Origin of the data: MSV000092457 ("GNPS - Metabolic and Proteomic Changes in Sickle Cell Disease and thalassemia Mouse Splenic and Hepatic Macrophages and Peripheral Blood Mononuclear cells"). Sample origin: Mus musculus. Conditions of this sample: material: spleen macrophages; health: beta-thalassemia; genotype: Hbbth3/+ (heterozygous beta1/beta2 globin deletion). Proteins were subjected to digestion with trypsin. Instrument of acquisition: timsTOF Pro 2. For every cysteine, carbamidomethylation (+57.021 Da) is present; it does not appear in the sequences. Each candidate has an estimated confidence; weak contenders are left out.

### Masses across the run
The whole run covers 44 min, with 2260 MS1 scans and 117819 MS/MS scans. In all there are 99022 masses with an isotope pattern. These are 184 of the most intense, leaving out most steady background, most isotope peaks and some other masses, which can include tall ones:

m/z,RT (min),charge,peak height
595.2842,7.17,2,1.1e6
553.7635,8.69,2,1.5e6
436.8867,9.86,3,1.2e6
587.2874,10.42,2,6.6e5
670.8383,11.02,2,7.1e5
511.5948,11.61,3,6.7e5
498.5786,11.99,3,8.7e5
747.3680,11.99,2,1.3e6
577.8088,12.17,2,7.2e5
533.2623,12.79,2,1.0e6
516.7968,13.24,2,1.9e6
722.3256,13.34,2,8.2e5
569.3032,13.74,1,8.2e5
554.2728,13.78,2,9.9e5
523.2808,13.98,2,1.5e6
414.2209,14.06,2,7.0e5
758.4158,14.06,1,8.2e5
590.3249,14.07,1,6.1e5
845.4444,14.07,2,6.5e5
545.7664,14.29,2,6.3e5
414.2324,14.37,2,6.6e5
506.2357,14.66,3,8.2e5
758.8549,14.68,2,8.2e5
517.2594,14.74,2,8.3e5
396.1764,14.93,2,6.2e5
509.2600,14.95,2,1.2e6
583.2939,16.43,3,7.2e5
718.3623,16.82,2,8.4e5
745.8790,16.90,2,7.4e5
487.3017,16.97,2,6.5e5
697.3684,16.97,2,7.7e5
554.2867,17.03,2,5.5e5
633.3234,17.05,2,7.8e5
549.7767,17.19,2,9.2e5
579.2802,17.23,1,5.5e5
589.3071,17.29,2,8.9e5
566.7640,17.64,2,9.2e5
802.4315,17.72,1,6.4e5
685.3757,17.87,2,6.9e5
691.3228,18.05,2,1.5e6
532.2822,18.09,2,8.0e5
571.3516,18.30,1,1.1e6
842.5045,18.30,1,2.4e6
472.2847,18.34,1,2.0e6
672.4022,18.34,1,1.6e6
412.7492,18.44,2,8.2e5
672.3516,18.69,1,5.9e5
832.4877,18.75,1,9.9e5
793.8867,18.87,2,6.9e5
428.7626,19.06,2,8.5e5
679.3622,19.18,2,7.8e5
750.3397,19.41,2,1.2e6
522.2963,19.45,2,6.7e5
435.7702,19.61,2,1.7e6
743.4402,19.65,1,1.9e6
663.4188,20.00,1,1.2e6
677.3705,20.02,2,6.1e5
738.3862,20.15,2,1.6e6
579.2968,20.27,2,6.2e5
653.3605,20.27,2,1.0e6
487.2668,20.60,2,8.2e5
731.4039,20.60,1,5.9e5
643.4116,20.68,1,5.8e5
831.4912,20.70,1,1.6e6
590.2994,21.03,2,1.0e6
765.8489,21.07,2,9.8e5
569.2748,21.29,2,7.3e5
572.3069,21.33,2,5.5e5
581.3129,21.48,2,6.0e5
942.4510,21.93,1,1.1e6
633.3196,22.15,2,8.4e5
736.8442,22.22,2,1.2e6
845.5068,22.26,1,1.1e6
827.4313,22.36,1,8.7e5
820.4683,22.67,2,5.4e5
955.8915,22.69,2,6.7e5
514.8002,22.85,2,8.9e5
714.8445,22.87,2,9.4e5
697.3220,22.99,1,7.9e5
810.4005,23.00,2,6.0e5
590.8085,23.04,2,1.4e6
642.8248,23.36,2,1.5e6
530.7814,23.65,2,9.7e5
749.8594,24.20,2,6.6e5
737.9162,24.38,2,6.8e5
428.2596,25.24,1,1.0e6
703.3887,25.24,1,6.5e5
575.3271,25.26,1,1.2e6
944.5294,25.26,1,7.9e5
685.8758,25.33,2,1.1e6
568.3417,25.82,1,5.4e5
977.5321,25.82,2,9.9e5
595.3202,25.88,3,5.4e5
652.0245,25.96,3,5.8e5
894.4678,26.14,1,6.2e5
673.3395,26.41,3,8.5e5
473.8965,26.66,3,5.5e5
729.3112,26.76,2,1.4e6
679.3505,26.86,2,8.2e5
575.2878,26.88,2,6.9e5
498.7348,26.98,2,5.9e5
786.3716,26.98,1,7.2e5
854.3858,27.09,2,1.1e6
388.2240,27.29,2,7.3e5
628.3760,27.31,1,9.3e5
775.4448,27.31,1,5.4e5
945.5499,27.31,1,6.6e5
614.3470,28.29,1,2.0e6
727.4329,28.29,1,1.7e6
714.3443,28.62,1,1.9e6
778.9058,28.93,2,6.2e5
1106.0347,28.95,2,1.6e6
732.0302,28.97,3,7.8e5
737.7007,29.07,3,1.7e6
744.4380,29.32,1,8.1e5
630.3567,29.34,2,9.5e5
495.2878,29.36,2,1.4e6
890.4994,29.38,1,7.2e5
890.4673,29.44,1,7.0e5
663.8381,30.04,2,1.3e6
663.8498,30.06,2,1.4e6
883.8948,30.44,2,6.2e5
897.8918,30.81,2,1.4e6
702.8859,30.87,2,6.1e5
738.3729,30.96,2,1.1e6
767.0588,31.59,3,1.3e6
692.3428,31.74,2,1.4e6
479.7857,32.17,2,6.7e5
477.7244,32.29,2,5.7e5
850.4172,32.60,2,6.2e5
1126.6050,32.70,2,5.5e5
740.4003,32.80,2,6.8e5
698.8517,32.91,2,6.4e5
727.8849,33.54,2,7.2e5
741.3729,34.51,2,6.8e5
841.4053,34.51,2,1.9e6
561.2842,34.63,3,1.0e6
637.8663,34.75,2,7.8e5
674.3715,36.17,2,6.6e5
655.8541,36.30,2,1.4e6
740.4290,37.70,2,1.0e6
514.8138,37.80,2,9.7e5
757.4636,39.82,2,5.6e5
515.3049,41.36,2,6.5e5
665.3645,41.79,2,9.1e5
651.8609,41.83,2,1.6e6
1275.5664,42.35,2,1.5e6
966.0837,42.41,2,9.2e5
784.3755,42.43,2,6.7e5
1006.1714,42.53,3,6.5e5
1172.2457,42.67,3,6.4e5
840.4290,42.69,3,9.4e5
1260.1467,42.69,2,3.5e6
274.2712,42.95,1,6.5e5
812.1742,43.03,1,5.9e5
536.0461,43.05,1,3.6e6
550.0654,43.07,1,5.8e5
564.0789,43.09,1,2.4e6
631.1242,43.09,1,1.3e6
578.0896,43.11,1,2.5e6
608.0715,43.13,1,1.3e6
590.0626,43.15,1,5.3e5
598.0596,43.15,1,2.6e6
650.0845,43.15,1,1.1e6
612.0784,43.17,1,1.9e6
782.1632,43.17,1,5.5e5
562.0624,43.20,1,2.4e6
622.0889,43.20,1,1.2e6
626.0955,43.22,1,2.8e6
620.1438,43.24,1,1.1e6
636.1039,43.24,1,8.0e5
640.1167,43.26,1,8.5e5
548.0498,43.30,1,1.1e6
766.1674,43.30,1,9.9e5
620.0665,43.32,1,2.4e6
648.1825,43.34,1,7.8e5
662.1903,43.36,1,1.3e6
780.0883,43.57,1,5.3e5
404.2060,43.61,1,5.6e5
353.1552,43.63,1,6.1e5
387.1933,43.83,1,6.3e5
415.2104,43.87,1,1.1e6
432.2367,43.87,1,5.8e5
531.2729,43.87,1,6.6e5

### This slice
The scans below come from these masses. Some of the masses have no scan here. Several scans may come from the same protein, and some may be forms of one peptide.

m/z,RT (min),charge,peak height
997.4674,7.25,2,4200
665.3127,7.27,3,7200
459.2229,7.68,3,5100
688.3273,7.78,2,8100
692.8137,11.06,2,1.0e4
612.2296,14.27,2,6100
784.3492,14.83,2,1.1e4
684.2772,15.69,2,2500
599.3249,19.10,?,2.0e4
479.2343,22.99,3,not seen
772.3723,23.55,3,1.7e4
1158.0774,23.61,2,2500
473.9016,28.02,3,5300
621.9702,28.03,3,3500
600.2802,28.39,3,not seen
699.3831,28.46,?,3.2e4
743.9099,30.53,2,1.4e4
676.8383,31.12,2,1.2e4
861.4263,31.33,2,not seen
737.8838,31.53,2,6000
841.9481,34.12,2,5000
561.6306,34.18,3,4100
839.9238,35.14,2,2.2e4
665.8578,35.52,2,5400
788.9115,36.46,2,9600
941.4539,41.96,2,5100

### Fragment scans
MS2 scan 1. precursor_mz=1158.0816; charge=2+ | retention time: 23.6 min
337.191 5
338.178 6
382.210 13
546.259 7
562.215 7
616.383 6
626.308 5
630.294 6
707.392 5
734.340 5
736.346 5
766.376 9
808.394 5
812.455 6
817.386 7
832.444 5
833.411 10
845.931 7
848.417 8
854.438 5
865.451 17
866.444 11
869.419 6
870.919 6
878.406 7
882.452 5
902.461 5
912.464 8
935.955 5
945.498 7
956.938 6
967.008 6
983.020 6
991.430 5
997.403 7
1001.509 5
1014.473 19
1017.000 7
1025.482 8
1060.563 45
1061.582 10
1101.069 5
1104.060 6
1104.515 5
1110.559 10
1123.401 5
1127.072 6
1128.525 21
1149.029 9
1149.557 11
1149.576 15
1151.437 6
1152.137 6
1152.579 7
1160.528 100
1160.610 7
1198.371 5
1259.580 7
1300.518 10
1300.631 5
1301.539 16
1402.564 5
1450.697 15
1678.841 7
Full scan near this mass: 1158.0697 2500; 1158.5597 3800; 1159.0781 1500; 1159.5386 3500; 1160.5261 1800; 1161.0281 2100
Marked peaks: y4 546.26 | y9 1152.58 | y12 1450.70 | y17++ 1017.00 | y19++ 1101.07 | b5 382.21 | b9 865.45 | b9-NH3 848.42 | b10-NH3 945.50 | precursor-NH3++ 1149.56
Best candidate: GGPAVQQNIPSNLLQDHENQR
Match confidence: fairly high, 90%
Other candidates: none close
Source protein: Actin nucleation-promoting factor WAS (Was, P70315)

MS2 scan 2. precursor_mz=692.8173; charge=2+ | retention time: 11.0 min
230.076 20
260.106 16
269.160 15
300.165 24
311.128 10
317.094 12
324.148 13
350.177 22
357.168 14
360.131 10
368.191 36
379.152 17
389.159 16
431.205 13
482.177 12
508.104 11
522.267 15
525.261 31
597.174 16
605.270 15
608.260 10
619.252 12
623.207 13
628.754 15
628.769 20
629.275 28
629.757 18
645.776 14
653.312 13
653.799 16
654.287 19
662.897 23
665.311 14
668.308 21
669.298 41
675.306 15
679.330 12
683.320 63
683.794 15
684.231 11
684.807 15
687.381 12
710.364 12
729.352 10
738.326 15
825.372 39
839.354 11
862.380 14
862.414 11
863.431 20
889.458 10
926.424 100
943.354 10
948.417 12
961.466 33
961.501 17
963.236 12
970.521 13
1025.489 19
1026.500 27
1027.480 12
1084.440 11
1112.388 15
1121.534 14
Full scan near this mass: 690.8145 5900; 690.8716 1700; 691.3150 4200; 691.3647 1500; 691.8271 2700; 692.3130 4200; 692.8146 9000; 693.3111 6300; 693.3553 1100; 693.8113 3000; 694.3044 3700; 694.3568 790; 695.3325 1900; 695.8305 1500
Marked peaks: y4 522.27 | y7 825.37 | y8 926.42 | y9 1025.49 | b4 360.13
Best candidate: AGACVTSESTVM(ox)R
Match confidence: fairly high, 90%
Other candidates: none close
Source protein: Protein adenylyltransferase SelO, mitochondrial (Selenoo, Q9DBC0)

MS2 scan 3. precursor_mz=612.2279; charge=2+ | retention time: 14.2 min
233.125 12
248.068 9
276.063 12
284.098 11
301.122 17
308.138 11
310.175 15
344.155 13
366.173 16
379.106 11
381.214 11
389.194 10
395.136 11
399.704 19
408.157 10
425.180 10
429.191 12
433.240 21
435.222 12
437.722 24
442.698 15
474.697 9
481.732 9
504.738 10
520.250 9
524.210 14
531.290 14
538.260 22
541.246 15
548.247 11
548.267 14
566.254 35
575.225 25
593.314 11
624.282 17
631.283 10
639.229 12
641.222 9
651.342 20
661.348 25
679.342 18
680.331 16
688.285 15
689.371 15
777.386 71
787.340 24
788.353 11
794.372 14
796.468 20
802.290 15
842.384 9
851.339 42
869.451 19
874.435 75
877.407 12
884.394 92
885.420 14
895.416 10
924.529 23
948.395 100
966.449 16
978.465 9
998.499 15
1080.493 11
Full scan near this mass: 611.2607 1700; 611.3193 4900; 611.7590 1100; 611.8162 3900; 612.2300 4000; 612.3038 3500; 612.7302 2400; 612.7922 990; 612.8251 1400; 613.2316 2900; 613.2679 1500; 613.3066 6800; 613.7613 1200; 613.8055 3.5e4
Marked peaks: y2 310.18 | y3 381.21 | y4 541.25 | y5 688.29 | y6 851.34 | y7 948.40 | y7++ 474.70 | b2 276.06 | y4-NH3 524.21 | y5-CH4SO 624.28 | y6-CH4SO 787.34 | y7-CH4SO 884.39 | y7-CH4SO++ 442.70 | a2 248.07
Best candidate: DCPYM(ox)CAYK
Match confidence: high, 99%
Other candidates: none close
Source protein: Phosphatidylinositol transfer protein alpha isoform (Pitpna, P53810)

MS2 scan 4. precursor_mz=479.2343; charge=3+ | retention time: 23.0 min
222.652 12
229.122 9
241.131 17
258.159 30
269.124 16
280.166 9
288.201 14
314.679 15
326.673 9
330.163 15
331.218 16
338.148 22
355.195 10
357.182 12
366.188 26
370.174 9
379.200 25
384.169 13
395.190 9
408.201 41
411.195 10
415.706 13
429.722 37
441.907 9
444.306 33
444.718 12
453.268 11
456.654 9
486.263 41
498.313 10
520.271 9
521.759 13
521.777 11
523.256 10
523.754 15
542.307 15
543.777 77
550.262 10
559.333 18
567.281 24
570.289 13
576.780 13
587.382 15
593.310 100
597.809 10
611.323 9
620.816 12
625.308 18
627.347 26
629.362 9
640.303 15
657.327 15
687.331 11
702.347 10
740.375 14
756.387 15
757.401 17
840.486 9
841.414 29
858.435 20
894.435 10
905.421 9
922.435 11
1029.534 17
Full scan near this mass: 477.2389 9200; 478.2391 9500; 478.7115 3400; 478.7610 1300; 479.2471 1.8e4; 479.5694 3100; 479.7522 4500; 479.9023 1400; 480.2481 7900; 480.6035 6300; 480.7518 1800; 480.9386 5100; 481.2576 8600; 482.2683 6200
Marked peaks: y2 331.22 | y3 444.31 | y3++ 222.65 | y4 559.33 | y4++ 280.17 | y6++ 411.20 | y7 922.44 | y10++ 625.31 | y4-NH3 542.31 | y5-NH3 657.33 | y6-CH4SO++ 379.20 | y7-CH4SO 858.44 | y7-NH3 905.42 | y10-CH4SO++ 593.31 | a2 258.16
Best candidate: WVDLTM(ox)DDIRR
Match confidence: high, 99%
Other candidates: none close
Source protein: Phosphatidylinositol transfer protein alpha isoform (Pitpna, P53810)

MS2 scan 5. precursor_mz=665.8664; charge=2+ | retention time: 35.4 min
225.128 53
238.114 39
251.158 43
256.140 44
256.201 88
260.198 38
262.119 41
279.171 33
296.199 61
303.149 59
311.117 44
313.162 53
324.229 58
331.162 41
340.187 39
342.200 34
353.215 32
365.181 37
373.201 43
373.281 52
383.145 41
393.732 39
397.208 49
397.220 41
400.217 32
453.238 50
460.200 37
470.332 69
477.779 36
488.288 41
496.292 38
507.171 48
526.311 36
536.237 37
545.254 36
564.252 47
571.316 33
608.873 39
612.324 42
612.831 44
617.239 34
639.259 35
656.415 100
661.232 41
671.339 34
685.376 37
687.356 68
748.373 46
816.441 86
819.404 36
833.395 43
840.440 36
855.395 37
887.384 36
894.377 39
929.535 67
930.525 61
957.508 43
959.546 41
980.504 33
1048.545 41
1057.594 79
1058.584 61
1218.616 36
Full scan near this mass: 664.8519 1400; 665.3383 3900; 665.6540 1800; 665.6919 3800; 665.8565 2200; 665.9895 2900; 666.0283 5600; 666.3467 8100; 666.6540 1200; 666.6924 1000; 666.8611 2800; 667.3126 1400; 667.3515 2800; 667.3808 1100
Marked peaks: y2 260.20 | y3 373.28 | y4 470.33 | y5 656.42 | y6 816.44 | y7 929.54 | y8 1057.59 | y6-NH3++ 400.22 | y9-NH3++ 571.32
Best candidate: ATTQLCWPLLK
Match confidence: high, 99%
Other candidates: none close
Source protein: Exportin-5 (Xpo5, Q924C1)

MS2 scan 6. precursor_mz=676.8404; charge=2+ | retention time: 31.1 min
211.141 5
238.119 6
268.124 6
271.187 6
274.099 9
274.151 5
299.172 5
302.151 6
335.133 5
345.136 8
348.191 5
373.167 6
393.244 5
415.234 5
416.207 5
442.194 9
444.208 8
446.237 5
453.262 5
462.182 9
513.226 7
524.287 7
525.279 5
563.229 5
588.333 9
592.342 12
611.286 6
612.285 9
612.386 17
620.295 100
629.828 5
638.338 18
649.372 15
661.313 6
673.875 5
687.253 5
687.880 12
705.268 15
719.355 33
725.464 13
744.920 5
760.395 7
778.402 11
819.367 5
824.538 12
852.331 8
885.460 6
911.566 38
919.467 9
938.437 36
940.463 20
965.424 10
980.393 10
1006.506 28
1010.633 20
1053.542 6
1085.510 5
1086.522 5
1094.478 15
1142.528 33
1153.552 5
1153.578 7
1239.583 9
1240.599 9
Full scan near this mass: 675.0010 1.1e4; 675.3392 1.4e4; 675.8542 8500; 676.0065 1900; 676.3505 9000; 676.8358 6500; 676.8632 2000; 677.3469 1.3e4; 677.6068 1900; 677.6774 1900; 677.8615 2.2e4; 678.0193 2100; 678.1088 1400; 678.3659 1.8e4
Marked peaks: y5 592.34 | y6 649.37 | y7 778.40 | y8 938.44 | y9 1085.51 | y10 1142.53 | y11 1239.58 | y11++ 620.30 | b2 211.14 | b4 415.23 | b9 965.42 | y7-H2O 760.40 | y11-H2O++ 611.29 | PGF internal 302.15 | GFQI internal 446.24 | PGFC internal 462.18 | y9 iso1 1086.52
Best candidate: IPGFCEGGFQIK
Match confidence: high, 99%
Other candidates: none close
Source protein: Serine incorporator 3 (Serinc3, Q9QZI9)
Probably co-isolated: SLFSSIGEVESAK/2 at m/z 677.34, with b3 348.19 | y7 719.36 | y9 919.47 | y10 1006.51 | y11 1153.58

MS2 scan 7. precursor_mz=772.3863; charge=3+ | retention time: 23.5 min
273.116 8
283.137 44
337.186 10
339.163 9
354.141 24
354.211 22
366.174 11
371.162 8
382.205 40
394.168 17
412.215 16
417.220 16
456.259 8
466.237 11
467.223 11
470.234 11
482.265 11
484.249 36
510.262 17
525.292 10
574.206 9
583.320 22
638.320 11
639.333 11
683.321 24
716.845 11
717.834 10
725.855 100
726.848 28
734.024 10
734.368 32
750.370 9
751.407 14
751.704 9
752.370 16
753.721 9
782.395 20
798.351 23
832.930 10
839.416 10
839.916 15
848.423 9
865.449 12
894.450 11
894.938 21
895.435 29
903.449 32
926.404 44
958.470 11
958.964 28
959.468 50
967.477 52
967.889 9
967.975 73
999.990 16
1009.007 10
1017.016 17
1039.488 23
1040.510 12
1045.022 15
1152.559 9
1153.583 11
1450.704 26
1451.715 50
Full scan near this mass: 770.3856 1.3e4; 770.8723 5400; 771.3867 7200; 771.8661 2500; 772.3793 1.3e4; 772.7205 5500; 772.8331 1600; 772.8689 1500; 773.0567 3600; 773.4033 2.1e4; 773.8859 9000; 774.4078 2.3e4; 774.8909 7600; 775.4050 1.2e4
The same neutral mass as scan 1, in a different charge state and at about the same time. Recurring here: that scan's b5, b9, y9, y12 and y17++.
Marked peaks: y3 417.22 | y5 683.32 | y6 798.35 | y7 926.40 | y8 1039.49 | y9 1152.56 | y12 1450.70 | y12++ 725.86 | y13++ 782.40 | y14++ 839.42 | y15++ 903.45 | y16++ 967.48 | y17++ 1017.02 | b4 283.14 | b5 382.21 | b6 510.26 | b7 638.32 | b8 752.37 | b9 865.45 | y12-H2O++ 716.85 | y15-H2O++ 894.45 | y15-NH3++ 894.94 | y16-H2O++ 958.47 | y16-NH3++ 958.96 | b8-H2O 734.37 | b9-NH3 848.42 | a5 354.21 | NIPS internal 412.22 | VQQN internal 470.23 | QQNI internal 484.25 | y14++ iso1 839.92 | y15-NH3++ iso1 895.44 | y16-NH3++ iso1 959.47 | y16++ iso1 967.98
Best candidate: GGPAVQQNIPSNLLQDHENQR
Match confidence: high, 99%
Other candidates: none close
Source protein: Actin nucleation-promoting factor WAS (Was, P70315)

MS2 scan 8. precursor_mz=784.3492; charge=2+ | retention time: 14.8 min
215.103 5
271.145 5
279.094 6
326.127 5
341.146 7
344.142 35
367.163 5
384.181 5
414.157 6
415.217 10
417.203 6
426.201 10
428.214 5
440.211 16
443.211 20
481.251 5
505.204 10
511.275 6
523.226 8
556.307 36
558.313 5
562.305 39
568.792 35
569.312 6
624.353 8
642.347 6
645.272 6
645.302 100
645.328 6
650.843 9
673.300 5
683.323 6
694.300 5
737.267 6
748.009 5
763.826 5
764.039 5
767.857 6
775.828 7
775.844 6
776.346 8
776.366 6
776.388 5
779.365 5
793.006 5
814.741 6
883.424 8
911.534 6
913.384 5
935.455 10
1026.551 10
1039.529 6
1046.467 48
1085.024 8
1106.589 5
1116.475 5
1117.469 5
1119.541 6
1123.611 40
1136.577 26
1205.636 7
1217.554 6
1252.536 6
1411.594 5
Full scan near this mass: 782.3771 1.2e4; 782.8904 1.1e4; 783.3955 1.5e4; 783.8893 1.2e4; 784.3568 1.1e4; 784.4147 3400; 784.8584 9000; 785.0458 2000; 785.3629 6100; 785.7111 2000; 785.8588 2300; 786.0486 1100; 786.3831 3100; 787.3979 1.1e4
Marked peaks: y10 1046.47 | y12++ 645.30 | b2 279.09 | b7++ 367.16 | b10 1116.48 | y13-NH3++ 694.30 | b4-NH3 505.20 | precursor-NH3++ 775.84 | precursor-NH3++ iso1 776.35 | b10 iso1 1117.47
Best candidate: YDSRPGGYGYGYGR
Match confidence: fairly high, 90%
Other candidates: none close
Source protein: RNA-binding protein 3 (Rbm3, O89086)
Probably co-isolated: VDEVPDGAVKPPTNK/2 at m/z 783.41, with b2 215.10 | b3 344.14 | b4 443.21 | y5 556.31 | y9 911.53 | y10 1026.55 | y11 1123.61

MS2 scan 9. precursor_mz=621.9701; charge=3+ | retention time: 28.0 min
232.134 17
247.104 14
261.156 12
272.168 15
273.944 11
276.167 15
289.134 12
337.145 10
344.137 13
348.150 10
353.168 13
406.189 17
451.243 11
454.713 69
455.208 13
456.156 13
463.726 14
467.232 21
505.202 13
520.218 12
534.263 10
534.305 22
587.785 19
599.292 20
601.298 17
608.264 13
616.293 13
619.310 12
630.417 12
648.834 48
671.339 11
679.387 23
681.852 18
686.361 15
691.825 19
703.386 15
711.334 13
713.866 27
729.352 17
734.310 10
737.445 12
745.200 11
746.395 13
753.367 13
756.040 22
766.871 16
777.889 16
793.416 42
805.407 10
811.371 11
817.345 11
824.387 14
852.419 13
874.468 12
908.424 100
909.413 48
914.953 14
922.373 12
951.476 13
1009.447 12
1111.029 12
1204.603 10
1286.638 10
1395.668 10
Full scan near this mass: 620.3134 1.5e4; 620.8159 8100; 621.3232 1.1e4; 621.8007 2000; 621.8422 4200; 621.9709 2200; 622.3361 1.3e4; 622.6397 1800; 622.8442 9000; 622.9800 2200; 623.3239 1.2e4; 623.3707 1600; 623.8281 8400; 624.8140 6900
Marked peaks: y5 599.29 | y7 811.37 | y7++ 406.19 | y8 908.42 | y8++ 454.71 | y11++ 648.83 | y13-H2O++ 777.89 | precursor-NH3+++ 616.29
Best candidate: FGSFEIFKPPDEHTGR
Match confidence: fairly high, 90%
Other candidates: none close
Source protein: Protein adenylyltransferase SelO, mitochondrial (Selenoo, Q9DBC0)

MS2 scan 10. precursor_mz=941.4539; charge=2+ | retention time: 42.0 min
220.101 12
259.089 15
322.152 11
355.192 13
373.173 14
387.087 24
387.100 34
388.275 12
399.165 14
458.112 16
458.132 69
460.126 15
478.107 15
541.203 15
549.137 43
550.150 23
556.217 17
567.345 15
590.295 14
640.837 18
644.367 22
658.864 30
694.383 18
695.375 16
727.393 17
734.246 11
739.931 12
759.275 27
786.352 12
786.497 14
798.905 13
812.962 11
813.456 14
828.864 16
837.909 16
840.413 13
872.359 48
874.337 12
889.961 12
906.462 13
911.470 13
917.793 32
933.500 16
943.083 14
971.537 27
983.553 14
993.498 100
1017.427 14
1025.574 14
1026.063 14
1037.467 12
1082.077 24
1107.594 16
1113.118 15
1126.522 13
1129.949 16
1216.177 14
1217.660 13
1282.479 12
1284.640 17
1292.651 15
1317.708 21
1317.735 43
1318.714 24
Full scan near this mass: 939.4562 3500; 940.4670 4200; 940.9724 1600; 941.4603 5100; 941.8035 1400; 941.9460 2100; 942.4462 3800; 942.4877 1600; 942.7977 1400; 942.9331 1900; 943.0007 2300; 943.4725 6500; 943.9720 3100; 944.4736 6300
Marked peaks: y6 644.37 | y9 993.50 | y12++ 658.86 | y13++ 694.38
Best candidate: CSSCAPIIGEYAGEVLR
Match confidence: fairly high, 90%
Other candidates: none close
Source protein: Tetraspanin-13 (Tspan13, Q9D8C2)

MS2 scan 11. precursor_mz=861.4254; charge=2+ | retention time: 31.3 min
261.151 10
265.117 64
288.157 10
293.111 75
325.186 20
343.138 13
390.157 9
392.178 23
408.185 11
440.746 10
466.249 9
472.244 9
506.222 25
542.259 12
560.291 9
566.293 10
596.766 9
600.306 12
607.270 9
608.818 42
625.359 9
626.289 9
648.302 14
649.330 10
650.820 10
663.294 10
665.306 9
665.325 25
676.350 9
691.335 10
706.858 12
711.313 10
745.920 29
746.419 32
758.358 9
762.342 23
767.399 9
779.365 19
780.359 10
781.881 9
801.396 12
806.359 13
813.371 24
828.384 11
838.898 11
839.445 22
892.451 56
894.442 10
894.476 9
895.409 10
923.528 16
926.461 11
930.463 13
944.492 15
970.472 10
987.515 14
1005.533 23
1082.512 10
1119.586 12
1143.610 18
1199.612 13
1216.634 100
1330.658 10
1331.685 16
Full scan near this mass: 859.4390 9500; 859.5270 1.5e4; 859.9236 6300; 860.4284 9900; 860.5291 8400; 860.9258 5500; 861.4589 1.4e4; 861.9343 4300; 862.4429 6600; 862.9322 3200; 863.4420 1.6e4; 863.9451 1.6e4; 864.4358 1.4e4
Marked peaks: y2 261.15 | y5 665.33 | y6 779.37 | y7 892.45 | y8 1005.53 | y9 1119.59 | y9++ 560.29 | y10 1216.63 | y10++ 608.82 | y11 1330.66 | b2 293.11 | b3 392.18 | b4 506.22 | y5-NH3 648.30 | y6-NH3 762.34 | y8-H2O 987.52 | y10-NH3 1199.61 | y10-NH3++ 600.31 | y12-NH3++ 706.86 | b7-NH3 813.37 | b8-NH3 926.46 | a2 265.12 | PNL internal 325.19
Best candidate: YEVNPNLINQFENK
Match confidence: high, 99%
Other candidates: none close
Source protein: CTP synthase 2 (Ctps2, P70303)

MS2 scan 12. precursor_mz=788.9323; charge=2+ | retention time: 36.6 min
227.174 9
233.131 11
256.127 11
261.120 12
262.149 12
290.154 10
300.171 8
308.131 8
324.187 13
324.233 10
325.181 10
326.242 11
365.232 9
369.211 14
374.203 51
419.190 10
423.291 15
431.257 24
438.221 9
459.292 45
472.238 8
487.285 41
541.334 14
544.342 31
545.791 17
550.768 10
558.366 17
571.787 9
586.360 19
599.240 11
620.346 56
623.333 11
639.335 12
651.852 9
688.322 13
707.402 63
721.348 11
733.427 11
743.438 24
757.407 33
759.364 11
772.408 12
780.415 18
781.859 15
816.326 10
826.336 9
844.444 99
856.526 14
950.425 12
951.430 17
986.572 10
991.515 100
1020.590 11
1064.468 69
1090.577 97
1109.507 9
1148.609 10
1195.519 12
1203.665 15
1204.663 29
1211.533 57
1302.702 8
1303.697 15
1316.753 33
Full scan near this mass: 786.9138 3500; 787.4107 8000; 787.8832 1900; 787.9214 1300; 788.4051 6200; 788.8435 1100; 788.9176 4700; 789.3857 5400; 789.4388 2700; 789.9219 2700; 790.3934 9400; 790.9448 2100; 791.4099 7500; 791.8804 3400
Marked peaks: y6 620.35 | y7 757.41 | y8 844.44 | y9 991.52 | y10 1090.58 | y10++ 545.79 | y11 1203.67 | y12 1316.75 | y13++ 707.40 | b2 261.12 | b3 374.20 | b4 487.29 | b5 586.36 | b6 733.43 | a2 233.13 | a4 459.29 | a5 558.37 | precursor-NH3++ 780.42 | LI internal 227.17 | LIV internal 326.24
Best candidate: YPLIVFSHGLGAFR
Match confidence: high, 99%
Other candidates: none close
Source protein: Platelet-activating factor acetylhydrolase (Pla2g7, Q60963)

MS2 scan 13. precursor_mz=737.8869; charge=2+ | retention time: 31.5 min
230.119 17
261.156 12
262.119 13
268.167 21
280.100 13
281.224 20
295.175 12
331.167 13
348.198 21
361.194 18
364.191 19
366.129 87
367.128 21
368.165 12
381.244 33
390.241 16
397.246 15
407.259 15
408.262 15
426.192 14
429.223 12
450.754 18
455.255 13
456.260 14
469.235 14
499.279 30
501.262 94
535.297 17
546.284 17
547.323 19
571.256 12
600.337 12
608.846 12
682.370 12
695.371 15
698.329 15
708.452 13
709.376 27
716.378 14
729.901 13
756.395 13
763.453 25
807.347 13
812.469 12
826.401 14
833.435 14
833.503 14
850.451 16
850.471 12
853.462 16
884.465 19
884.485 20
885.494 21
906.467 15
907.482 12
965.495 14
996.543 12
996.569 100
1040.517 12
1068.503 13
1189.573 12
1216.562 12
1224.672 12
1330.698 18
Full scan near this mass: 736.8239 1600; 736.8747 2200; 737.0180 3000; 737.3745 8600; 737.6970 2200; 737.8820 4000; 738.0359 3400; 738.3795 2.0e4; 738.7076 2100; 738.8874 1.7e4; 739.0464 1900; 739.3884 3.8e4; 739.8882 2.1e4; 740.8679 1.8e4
Marked peaks: y3 407.26 | y8 996.57 | y10 1224.67 | b3 366.13 | b7 826.40 | b9 1068.50 | y3-NH3 390.24 | a9 1040.52
Best candidate: SYDLPHLQNFIK
Match confidence: fairly high, 90%
Other candidates: none close
Source protein: Bis(5'-adenosyl)-triphosphatase enpp4 (Enpp4, Q8BTJ4)

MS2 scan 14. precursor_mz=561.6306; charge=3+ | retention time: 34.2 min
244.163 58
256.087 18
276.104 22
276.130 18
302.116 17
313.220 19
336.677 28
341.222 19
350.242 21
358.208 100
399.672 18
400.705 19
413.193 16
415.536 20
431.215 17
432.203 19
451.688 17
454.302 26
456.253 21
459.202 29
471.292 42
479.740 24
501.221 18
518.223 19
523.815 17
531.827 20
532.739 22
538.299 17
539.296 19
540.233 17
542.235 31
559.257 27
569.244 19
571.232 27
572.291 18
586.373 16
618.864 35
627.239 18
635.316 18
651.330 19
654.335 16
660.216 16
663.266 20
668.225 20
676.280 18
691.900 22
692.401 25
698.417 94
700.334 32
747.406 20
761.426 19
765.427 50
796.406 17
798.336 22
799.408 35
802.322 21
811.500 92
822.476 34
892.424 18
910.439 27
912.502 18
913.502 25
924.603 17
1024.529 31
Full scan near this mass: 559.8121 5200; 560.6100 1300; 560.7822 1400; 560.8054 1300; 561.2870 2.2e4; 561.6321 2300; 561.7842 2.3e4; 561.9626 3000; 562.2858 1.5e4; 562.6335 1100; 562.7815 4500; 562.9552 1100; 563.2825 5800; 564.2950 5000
Marked peaks: y2 244.16 | y3 358.21 | y4 471.29 | y6 698.42 | y7 811.50 | y8 924.60 | y12++ 691.90 | y13-NH3++ 747.41 | b12-H2O++ 654.34 | LINL internal 454.30 | y12++ iso1 692.40
Best candidate: GDQFSSHLINLLNPK
Match confidence: high, 99%
Other candidates: none close
Source protein: Phospholipase A-2-activating protein (Plaa, P27612)

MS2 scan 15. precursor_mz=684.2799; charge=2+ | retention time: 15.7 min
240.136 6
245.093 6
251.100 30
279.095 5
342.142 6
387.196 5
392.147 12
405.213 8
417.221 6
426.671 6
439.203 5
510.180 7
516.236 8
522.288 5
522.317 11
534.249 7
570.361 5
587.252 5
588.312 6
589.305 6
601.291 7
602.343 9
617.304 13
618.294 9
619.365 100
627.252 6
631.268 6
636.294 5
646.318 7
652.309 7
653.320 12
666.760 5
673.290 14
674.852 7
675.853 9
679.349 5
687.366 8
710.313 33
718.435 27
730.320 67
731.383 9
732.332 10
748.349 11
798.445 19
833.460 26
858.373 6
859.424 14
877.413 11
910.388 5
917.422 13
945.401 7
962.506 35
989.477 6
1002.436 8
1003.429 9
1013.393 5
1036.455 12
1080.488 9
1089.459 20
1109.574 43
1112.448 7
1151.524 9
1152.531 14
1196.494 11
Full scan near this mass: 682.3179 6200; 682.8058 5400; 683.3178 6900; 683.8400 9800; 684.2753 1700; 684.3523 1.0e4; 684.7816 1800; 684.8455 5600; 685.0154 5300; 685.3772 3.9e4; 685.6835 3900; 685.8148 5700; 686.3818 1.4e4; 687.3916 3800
Marked peaks: y5 673.29 | y6 730.32 | y7 858.37 | y8 945.40 | y9 1002.44 | y10 1089.46 | b2 279.10 | b5 510.18 | a2 251.10
Best candidate: DYSGSQGGYDRY
Match confidence: high, 99%
Other candidates: none close
Source protein: RNA-binding protein 3 (Rbm3, O89086)

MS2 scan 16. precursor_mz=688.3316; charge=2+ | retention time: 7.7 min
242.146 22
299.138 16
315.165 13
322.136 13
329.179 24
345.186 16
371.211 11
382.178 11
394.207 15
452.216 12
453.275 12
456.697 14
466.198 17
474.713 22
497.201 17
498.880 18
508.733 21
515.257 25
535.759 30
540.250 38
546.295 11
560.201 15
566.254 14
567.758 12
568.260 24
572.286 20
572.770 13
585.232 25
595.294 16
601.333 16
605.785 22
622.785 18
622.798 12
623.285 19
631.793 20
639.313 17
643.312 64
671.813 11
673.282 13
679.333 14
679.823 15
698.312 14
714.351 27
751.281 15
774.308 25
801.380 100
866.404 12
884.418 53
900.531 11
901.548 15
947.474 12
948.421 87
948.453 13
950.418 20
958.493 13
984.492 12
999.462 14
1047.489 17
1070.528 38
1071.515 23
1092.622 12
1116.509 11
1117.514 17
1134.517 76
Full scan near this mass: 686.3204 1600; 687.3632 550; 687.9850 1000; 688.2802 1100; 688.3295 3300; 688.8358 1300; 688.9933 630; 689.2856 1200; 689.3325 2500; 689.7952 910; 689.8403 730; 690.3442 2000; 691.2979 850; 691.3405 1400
Marked peaks: y3 371.21 | y5 515.26 | y6 572.29 | y7 643.31 | y8 714.35 | y9 801.38 | y10 948.42 | y10++ 474.71 | y11 1047.49 | y12 1134.52 | y12++ 567.76 | y13++ 631.79 | b2 242.15 | b3 329.18 | b10 948.45 | y10-CH4SO 884.42 | y10-NH3++ 466.20 | y12-H2O 1116.51 | y12-NH3 1117.51 | y13-H2O++ 622.79 | y13-NH3++ 623.29 | precursor-H2O++ 679.33 | precursor-NH3++ 679.82 | QSV internal 315.17
Best candidate: LQSVM(ox)SAAGSGHSK
Match confidence: high, 99%
Other candidates: none close
Source protein: Platelet-activating factor acetylhydrolase (Pla2g7, Q60963)

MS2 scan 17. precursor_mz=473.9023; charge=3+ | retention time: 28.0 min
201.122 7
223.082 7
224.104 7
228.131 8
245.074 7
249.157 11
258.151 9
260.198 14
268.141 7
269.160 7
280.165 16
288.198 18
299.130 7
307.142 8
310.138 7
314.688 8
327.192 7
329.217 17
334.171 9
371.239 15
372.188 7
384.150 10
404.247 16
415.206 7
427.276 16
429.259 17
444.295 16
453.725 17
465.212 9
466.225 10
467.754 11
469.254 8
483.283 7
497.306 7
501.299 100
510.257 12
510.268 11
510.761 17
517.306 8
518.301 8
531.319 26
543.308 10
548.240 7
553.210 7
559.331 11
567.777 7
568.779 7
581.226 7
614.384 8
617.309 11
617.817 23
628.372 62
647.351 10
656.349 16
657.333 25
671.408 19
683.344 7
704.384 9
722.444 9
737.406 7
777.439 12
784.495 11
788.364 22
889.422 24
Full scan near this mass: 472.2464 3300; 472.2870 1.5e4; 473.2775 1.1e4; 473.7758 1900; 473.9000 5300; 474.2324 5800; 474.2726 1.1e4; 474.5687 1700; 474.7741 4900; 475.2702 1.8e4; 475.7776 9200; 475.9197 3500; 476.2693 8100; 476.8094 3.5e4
Compared with scan 4, this peptide measures about 16.00 Da lighter. Shared peaks include scan 4's y3, y4 and y4++. Shifted by that mass, divided by the ion's charge: scan 4's y10++ to 617.31.
Marked peaks: y3 444.30 | y4 559.33 | y4++ 280.17 | y7++ 453.73 | y8++ 510.27 | y9++ 567.78 | y10++ 617.31 | y3-NH3 427.28 | y5-H2O 656.35 | y5-NH3 657.33 | y6-NH3 788.36 | y7-NH3 889.42 | b2-H2O 268.14
Best candidate: WVDLTMDDIRR
Match confidence: high, 99%
Other candidates: none close
Source protein: Phosphatidylinositol transfer protein alpha isoform (Pitpna, P53810)

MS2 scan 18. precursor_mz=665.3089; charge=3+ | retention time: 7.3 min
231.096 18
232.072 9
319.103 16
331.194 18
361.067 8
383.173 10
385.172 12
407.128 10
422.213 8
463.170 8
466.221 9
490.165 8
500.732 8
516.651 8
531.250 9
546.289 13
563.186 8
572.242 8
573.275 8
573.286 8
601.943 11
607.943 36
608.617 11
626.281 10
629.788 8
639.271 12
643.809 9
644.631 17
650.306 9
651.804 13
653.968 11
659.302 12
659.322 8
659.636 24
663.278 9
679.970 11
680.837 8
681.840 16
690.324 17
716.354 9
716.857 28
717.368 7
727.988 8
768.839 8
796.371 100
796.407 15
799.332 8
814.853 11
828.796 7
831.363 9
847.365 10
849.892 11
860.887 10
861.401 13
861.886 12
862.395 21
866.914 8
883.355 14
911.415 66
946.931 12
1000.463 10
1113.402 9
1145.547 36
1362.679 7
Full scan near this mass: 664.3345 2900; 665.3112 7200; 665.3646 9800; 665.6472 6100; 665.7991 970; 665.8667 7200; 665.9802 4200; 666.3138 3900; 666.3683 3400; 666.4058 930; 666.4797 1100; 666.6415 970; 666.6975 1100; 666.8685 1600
Marked peaks: y3 331.19 | y6 546.29 | y12 1145.55 | y12++ 573.28 | y14++ 680.84 | y15++ 716.35 | y16++ 796.37 | y17++ 860.89 | y18++ 911.42 | y18+++ 607.94 | y19++ 946.93 | b4-H2O 385.17 | b8-H2O 831.36 | precursor-H2O+++ 659.30 | precursor-NH3+++ 659.64 | CAS internal 319.10
Best candidate: TATECASKPGTTQDSAGPSK
Match confidence: fairly high, 90%
Other candidates: none close
Source protein: Replication termination factor 2 (Rtf2, Q99K95)

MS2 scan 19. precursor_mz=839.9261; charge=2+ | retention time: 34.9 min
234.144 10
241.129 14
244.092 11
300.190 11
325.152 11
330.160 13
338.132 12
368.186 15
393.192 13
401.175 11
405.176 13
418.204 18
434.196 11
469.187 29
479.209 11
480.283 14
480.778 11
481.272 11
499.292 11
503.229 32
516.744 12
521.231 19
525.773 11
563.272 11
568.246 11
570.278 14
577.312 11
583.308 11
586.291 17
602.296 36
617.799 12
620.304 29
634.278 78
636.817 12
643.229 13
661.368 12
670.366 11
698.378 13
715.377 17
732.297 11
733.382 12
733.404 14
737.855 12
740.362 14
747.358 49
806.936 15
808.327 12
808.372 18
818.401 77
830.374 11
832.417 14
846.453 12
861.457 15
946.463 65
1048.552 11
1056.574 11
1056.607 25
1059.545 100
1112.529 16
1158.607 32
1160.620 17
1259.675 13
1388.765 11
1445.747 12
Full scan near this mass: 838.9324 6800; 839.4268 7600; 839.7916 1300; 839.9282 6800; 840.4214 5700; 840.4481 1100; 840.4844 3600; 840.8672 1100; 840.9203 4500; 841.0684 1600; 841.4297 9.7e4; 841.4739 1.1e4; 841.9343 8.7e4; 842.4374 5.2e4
Marked peaks: y3 418.20 | y5 634.28 | y6 747.36 | y7 818.40 | y8 946.46 | y9 1059.55 | y10 1158.61 | y11 1259.68 | b6 521.23 | b7 620.30 | b8 733.38 | b9 861.46 | y3-NH3 401.18 | b6-H2O 503.23 | b7-H2O 602.30 | b8-H2O 715.38 | DQ internal 244.09
Best candidate: SFGGATVLQALSEDQR
Match confidence: high, 99%
Other candidates: none close
Source protein: Platelet-activating factor acetylhydrolase (Pla2g7, Q60963)

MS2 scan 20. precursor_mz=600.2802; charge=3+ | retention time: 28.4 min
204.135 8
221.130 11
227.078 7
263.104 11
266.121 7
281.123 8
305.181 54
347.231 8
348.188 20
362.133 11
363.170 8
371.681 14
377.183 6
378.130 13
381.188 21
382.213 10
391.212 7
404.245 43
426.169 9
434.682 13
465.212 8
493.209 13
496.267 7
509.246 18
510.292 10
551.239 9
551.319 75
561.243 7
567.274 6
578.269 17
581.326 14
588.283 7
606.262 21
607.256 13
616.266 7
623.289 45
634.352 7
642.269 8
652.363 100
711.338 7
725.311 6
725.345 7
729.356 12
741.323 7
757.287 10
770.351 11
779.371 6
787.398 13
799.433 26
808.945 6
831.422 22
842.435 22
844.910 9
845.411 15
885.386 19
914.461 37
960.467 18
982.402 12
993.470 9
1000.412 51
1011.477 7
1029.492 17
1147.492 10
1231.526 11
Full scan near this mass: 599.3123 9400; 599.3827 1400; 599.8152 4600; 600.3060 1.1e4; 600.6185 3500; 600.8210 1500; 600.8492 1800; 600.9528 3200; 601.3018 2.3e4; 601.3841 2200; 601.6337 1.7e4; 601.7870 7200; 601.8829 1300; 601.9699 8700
Marked peaks: y2 204.14 | y3 305.18 | y4 404.25 | y5 551.32 | y6 652.36 | y7 799.43 | y8 914.46 | y9 1029.49 | b4 381.19 | b5 509.25 | b6 623.29 | b7 770.35 | b8 885.39 | b9 1000.41 | b10 1147.49 | y6-H2O 634.35 | y7-H2O++ 391.21 | y9-H2O 1011.48 | b6-NH3 606.26 | b8-NH3++ 434.68 | b9-H2O 982.40 | FD internal 263.10 | FDD internal 378.13
Best candidate: GSVHQNFDDFTFVTGK
Match confidence: high, 99%
Other candidates: none close
Source protein: Platelet-activating factor acetylhydrolase (Pla2g7, Q60963)

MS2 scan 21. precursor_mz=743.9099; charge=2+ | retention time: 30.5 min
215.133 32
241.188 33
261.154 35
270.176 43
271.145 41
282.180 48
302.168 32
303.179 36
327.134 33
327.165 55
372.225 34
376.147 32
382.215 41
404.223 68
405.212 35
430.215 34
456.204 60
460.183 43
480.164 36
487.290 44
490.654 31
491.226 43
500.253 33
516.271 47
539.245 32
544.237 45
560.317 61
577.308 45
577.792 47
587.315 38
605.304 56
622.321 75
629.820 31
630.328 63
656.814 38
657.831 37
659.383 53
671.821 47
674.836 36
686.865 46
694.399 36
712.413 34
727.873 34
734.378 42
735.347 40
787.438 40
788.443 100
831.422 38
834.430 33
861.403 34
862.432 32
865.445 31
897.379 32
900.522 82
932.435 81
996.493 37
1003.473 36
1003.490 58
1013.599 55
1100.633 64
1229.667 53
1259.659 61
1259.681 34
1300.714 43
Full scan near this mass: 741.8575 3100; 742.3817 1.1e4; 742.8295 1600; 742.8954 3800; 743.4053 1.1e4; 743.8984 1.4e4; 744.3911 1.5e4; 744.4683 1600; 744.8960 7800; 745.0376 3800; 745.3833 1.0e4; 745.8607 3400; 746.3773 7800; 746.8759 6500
Marked peaks: y2 303.18 | y3 404.22 | y5 560.32 | y6 659.38 | y7 787.44 | y8 900.52 | y9 1013.60 | y10 1100.63 | y11 1229.67 | y12 1300.71 | b5-H2O 456.20
Best candidate: SVAESLLQVGVTQR
Match confidence: high, 99%
Other candidates: none close
Source protein: Prenylcysteine oxidase 1-like (Pcyox1l, Q8C7K6)

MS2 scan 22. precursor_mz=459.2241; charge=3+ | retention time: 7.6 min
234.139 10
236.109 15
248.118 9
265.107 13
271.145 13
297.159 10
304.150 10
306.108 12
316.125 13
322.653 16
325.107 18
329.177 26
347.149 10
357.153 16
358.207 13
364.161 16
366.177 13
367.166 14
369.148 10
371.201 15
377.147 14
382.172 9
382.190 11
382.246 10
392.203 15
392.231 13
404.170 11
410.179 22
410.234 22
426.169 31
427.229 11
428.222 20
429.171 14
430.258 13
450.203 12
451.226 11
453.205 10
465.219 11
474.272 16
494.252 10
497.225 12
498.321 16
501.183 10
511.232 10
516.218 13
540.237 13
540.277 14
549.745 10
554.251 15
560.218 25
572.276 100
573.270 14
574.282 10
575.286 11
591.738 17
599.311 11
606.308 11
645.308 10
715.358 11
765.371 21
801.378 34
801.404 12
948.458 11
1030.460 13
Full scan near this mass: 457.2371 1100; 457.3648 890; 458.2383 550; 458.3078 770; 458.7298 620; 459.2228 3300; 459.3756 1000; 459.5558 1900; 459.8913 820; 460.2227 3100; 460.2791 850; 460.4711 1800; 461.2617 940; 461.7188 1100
Same neutral mass as scan 16, in a different charge state and at about the same time. The peaks in common include scan 16's b3, y3, y6 and y9.
Marked peaks: y2 234.14 | y3 371.20 | y4 428.22 | y6 572.28 | y9 801.38 | b3 329.18 | b5 575.29 | y11-NH3 1030.46 | b4-H2O 410.23 | M(ox)SA internal 306.11 | SGHS internal 369.15 | M(ox)SAA internal 377.15
Best candidate: LQSVM(ox)SAAGSGHSK
Match confidence: fairly high, 90%
Other candidates: none close
Source protein: Platelet-activating factor acetylhydrolase (Pla2g7, Q60963)

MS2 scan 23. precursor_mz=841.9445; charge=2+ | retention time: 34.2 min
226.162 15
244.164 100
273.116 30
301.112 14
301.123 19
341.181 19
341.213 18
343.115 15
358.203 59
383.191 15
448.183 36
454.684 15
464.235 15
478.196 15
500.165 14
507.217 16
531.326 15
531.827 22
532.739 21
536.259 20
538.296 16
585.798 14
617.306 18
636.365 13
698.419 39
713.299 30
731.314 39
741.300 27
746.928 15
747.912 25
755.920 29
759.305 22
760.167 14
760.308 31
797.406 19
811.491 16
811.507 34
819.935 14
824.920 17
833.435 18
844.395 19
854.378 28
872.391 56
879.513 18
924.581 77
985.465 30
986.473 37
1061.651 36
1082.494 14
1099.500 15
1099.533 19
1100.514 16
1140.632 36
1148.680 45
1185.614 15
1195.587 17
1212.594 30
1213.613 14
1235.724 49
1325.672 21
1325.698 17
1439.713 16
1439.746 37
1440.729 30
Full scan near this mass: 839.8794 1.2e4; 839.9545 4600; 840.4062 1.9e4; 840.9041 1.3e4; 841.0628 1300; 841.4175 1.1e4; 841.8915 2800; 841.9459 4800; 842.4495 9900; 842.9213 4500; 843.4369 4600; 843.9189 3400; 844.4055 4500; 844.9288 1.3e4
The same neutral mass as scan 14, at another charge and at about the same time. Recurring here: that scan's y2, y3, y6 and y7.
Marked peaks: y2 244.16 | y3 358.20 | y6 698.42 | y7 811.51 | y8 924.58 | y9 1061.65 | y9++ 531.33 | y10 1148.68 | y11 1235.72 | y13++ 755.92 | b3 301.11 | b4 448.18 | b7 759.31 | b8 872.39 | b9 985.47 | b10 1099.53 | b11 1212.59 | b12 1325.67 | b13 1439.71 | y3-NH3 341.18 | y13-H2O++ 746.93 | b7-H2O 741.30 | b8-H2O 854.38 | b10-NH3 1082.49 | b11-NH3 1195.59 | a3 273.12 | a7 731.31 | a8 844.40 | precursor-NH3++ 833.44 | DQFS internal 478.20 | b9 iso1 986.47
Best candidate: GDQFSSHLINLLNPK
Match confidence: high, 99%
Other candidates: none close
Source protein: Phospholipase A-2-activating protein (Plaa, P27612)

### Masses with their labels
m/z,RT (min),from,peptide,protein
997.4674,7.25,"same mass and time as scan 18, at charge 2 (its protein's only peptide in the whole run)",TATECASKPGTTQDSAGPSK,Rtf2 (rests on one peptide)
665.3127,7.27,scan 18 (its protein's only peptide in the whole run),TATECASKPGTTQDSAGPSK,Rtf2 (rests on one peptide)
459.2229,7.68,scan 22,LQSVM(ox)SAAGSGHSK,Pla2g7
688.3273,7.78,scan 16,LQSVM(ox)SAAGSGHSK,Pla2g7
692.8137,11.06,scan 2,AGACVTSESTVM(ox)R,Selenoo
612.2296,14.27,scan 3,DCPYM(ox)CAYK,Pitpna
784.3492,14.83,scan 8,YDSRPGGYGYGYGR,Rbm3
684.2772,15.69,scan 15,DYSGSQGGYDRY,Rbm3
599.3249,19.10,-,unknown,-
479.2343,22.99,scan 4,WVDLTM(ox)DDIRR,Pitpna
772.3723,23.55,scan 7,GGPAVQQNIPSNLLQDHENQR,Was
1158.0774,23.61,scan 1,GGPAVQQNIPSNLLQDHENQR,Was
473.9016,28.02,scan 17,WVDLTMDDIRR,Pitpna
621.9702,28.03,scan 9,FGSFEIFKPPDEHTGR,Selenoo
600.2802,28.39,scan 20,GSVHQNFDDFTFVTGK,Pla2g7
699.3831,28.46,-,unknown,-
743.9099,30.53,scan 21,SVAESLLQVGVTQR,Pcyox1l
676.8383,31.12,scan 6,IPGFCEGGFQIK,Serinc3
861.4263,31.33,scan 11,YEVNPNLINQFENK,Ctps2
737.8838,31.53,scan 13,SYDLPHLQNFIK,Enpp4
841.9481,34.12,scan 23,GDQFSSHLINLLNPK,Plaa
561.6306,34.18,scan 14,GDQFSSHLINLLNPK,Plaa
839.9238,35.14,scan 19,SFGGATVLQALSEDQR,Pla2g7
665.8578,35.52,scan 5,ATTQLCWPLLK,Xpo5
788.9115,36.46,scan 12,YPLIVFSHGLGAFR,Pla2g7
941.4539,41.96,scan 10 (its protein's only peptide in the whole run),CSSCAPIIGEYAGEVLR,Tspan13 (rests on one peptide)

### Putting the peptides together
- Scans 2 and 9: 2 peptides of Protein adenylyltransferase SelO, mitochondrial (Selenoo, Q9DBC0). These scans cover residues 217-229 and 255-270 of its 667 residues.
- Scans 3, 4 and 17: 2 peptides of Phosphatidylinositol transfer protein alpha isoform (Pitpna, P53810). These scans cover residues 187-195 and 236-246 of its 271 residues.
- Scans 8 and 15: 2 peptides of RNA-binding protein 3 (Rbm3, O89086). These scans cover residues 115-128 and 131-142 of its 153 residues.
- Scans 12, 16, 19, 20 and 22: 4 peptides of Platelet-activating factor acetylhydrolase (Pla2g7, Q60963). These scans cover residues 41-54, 143-156, 272-287 and 347-362 of its 440 residues.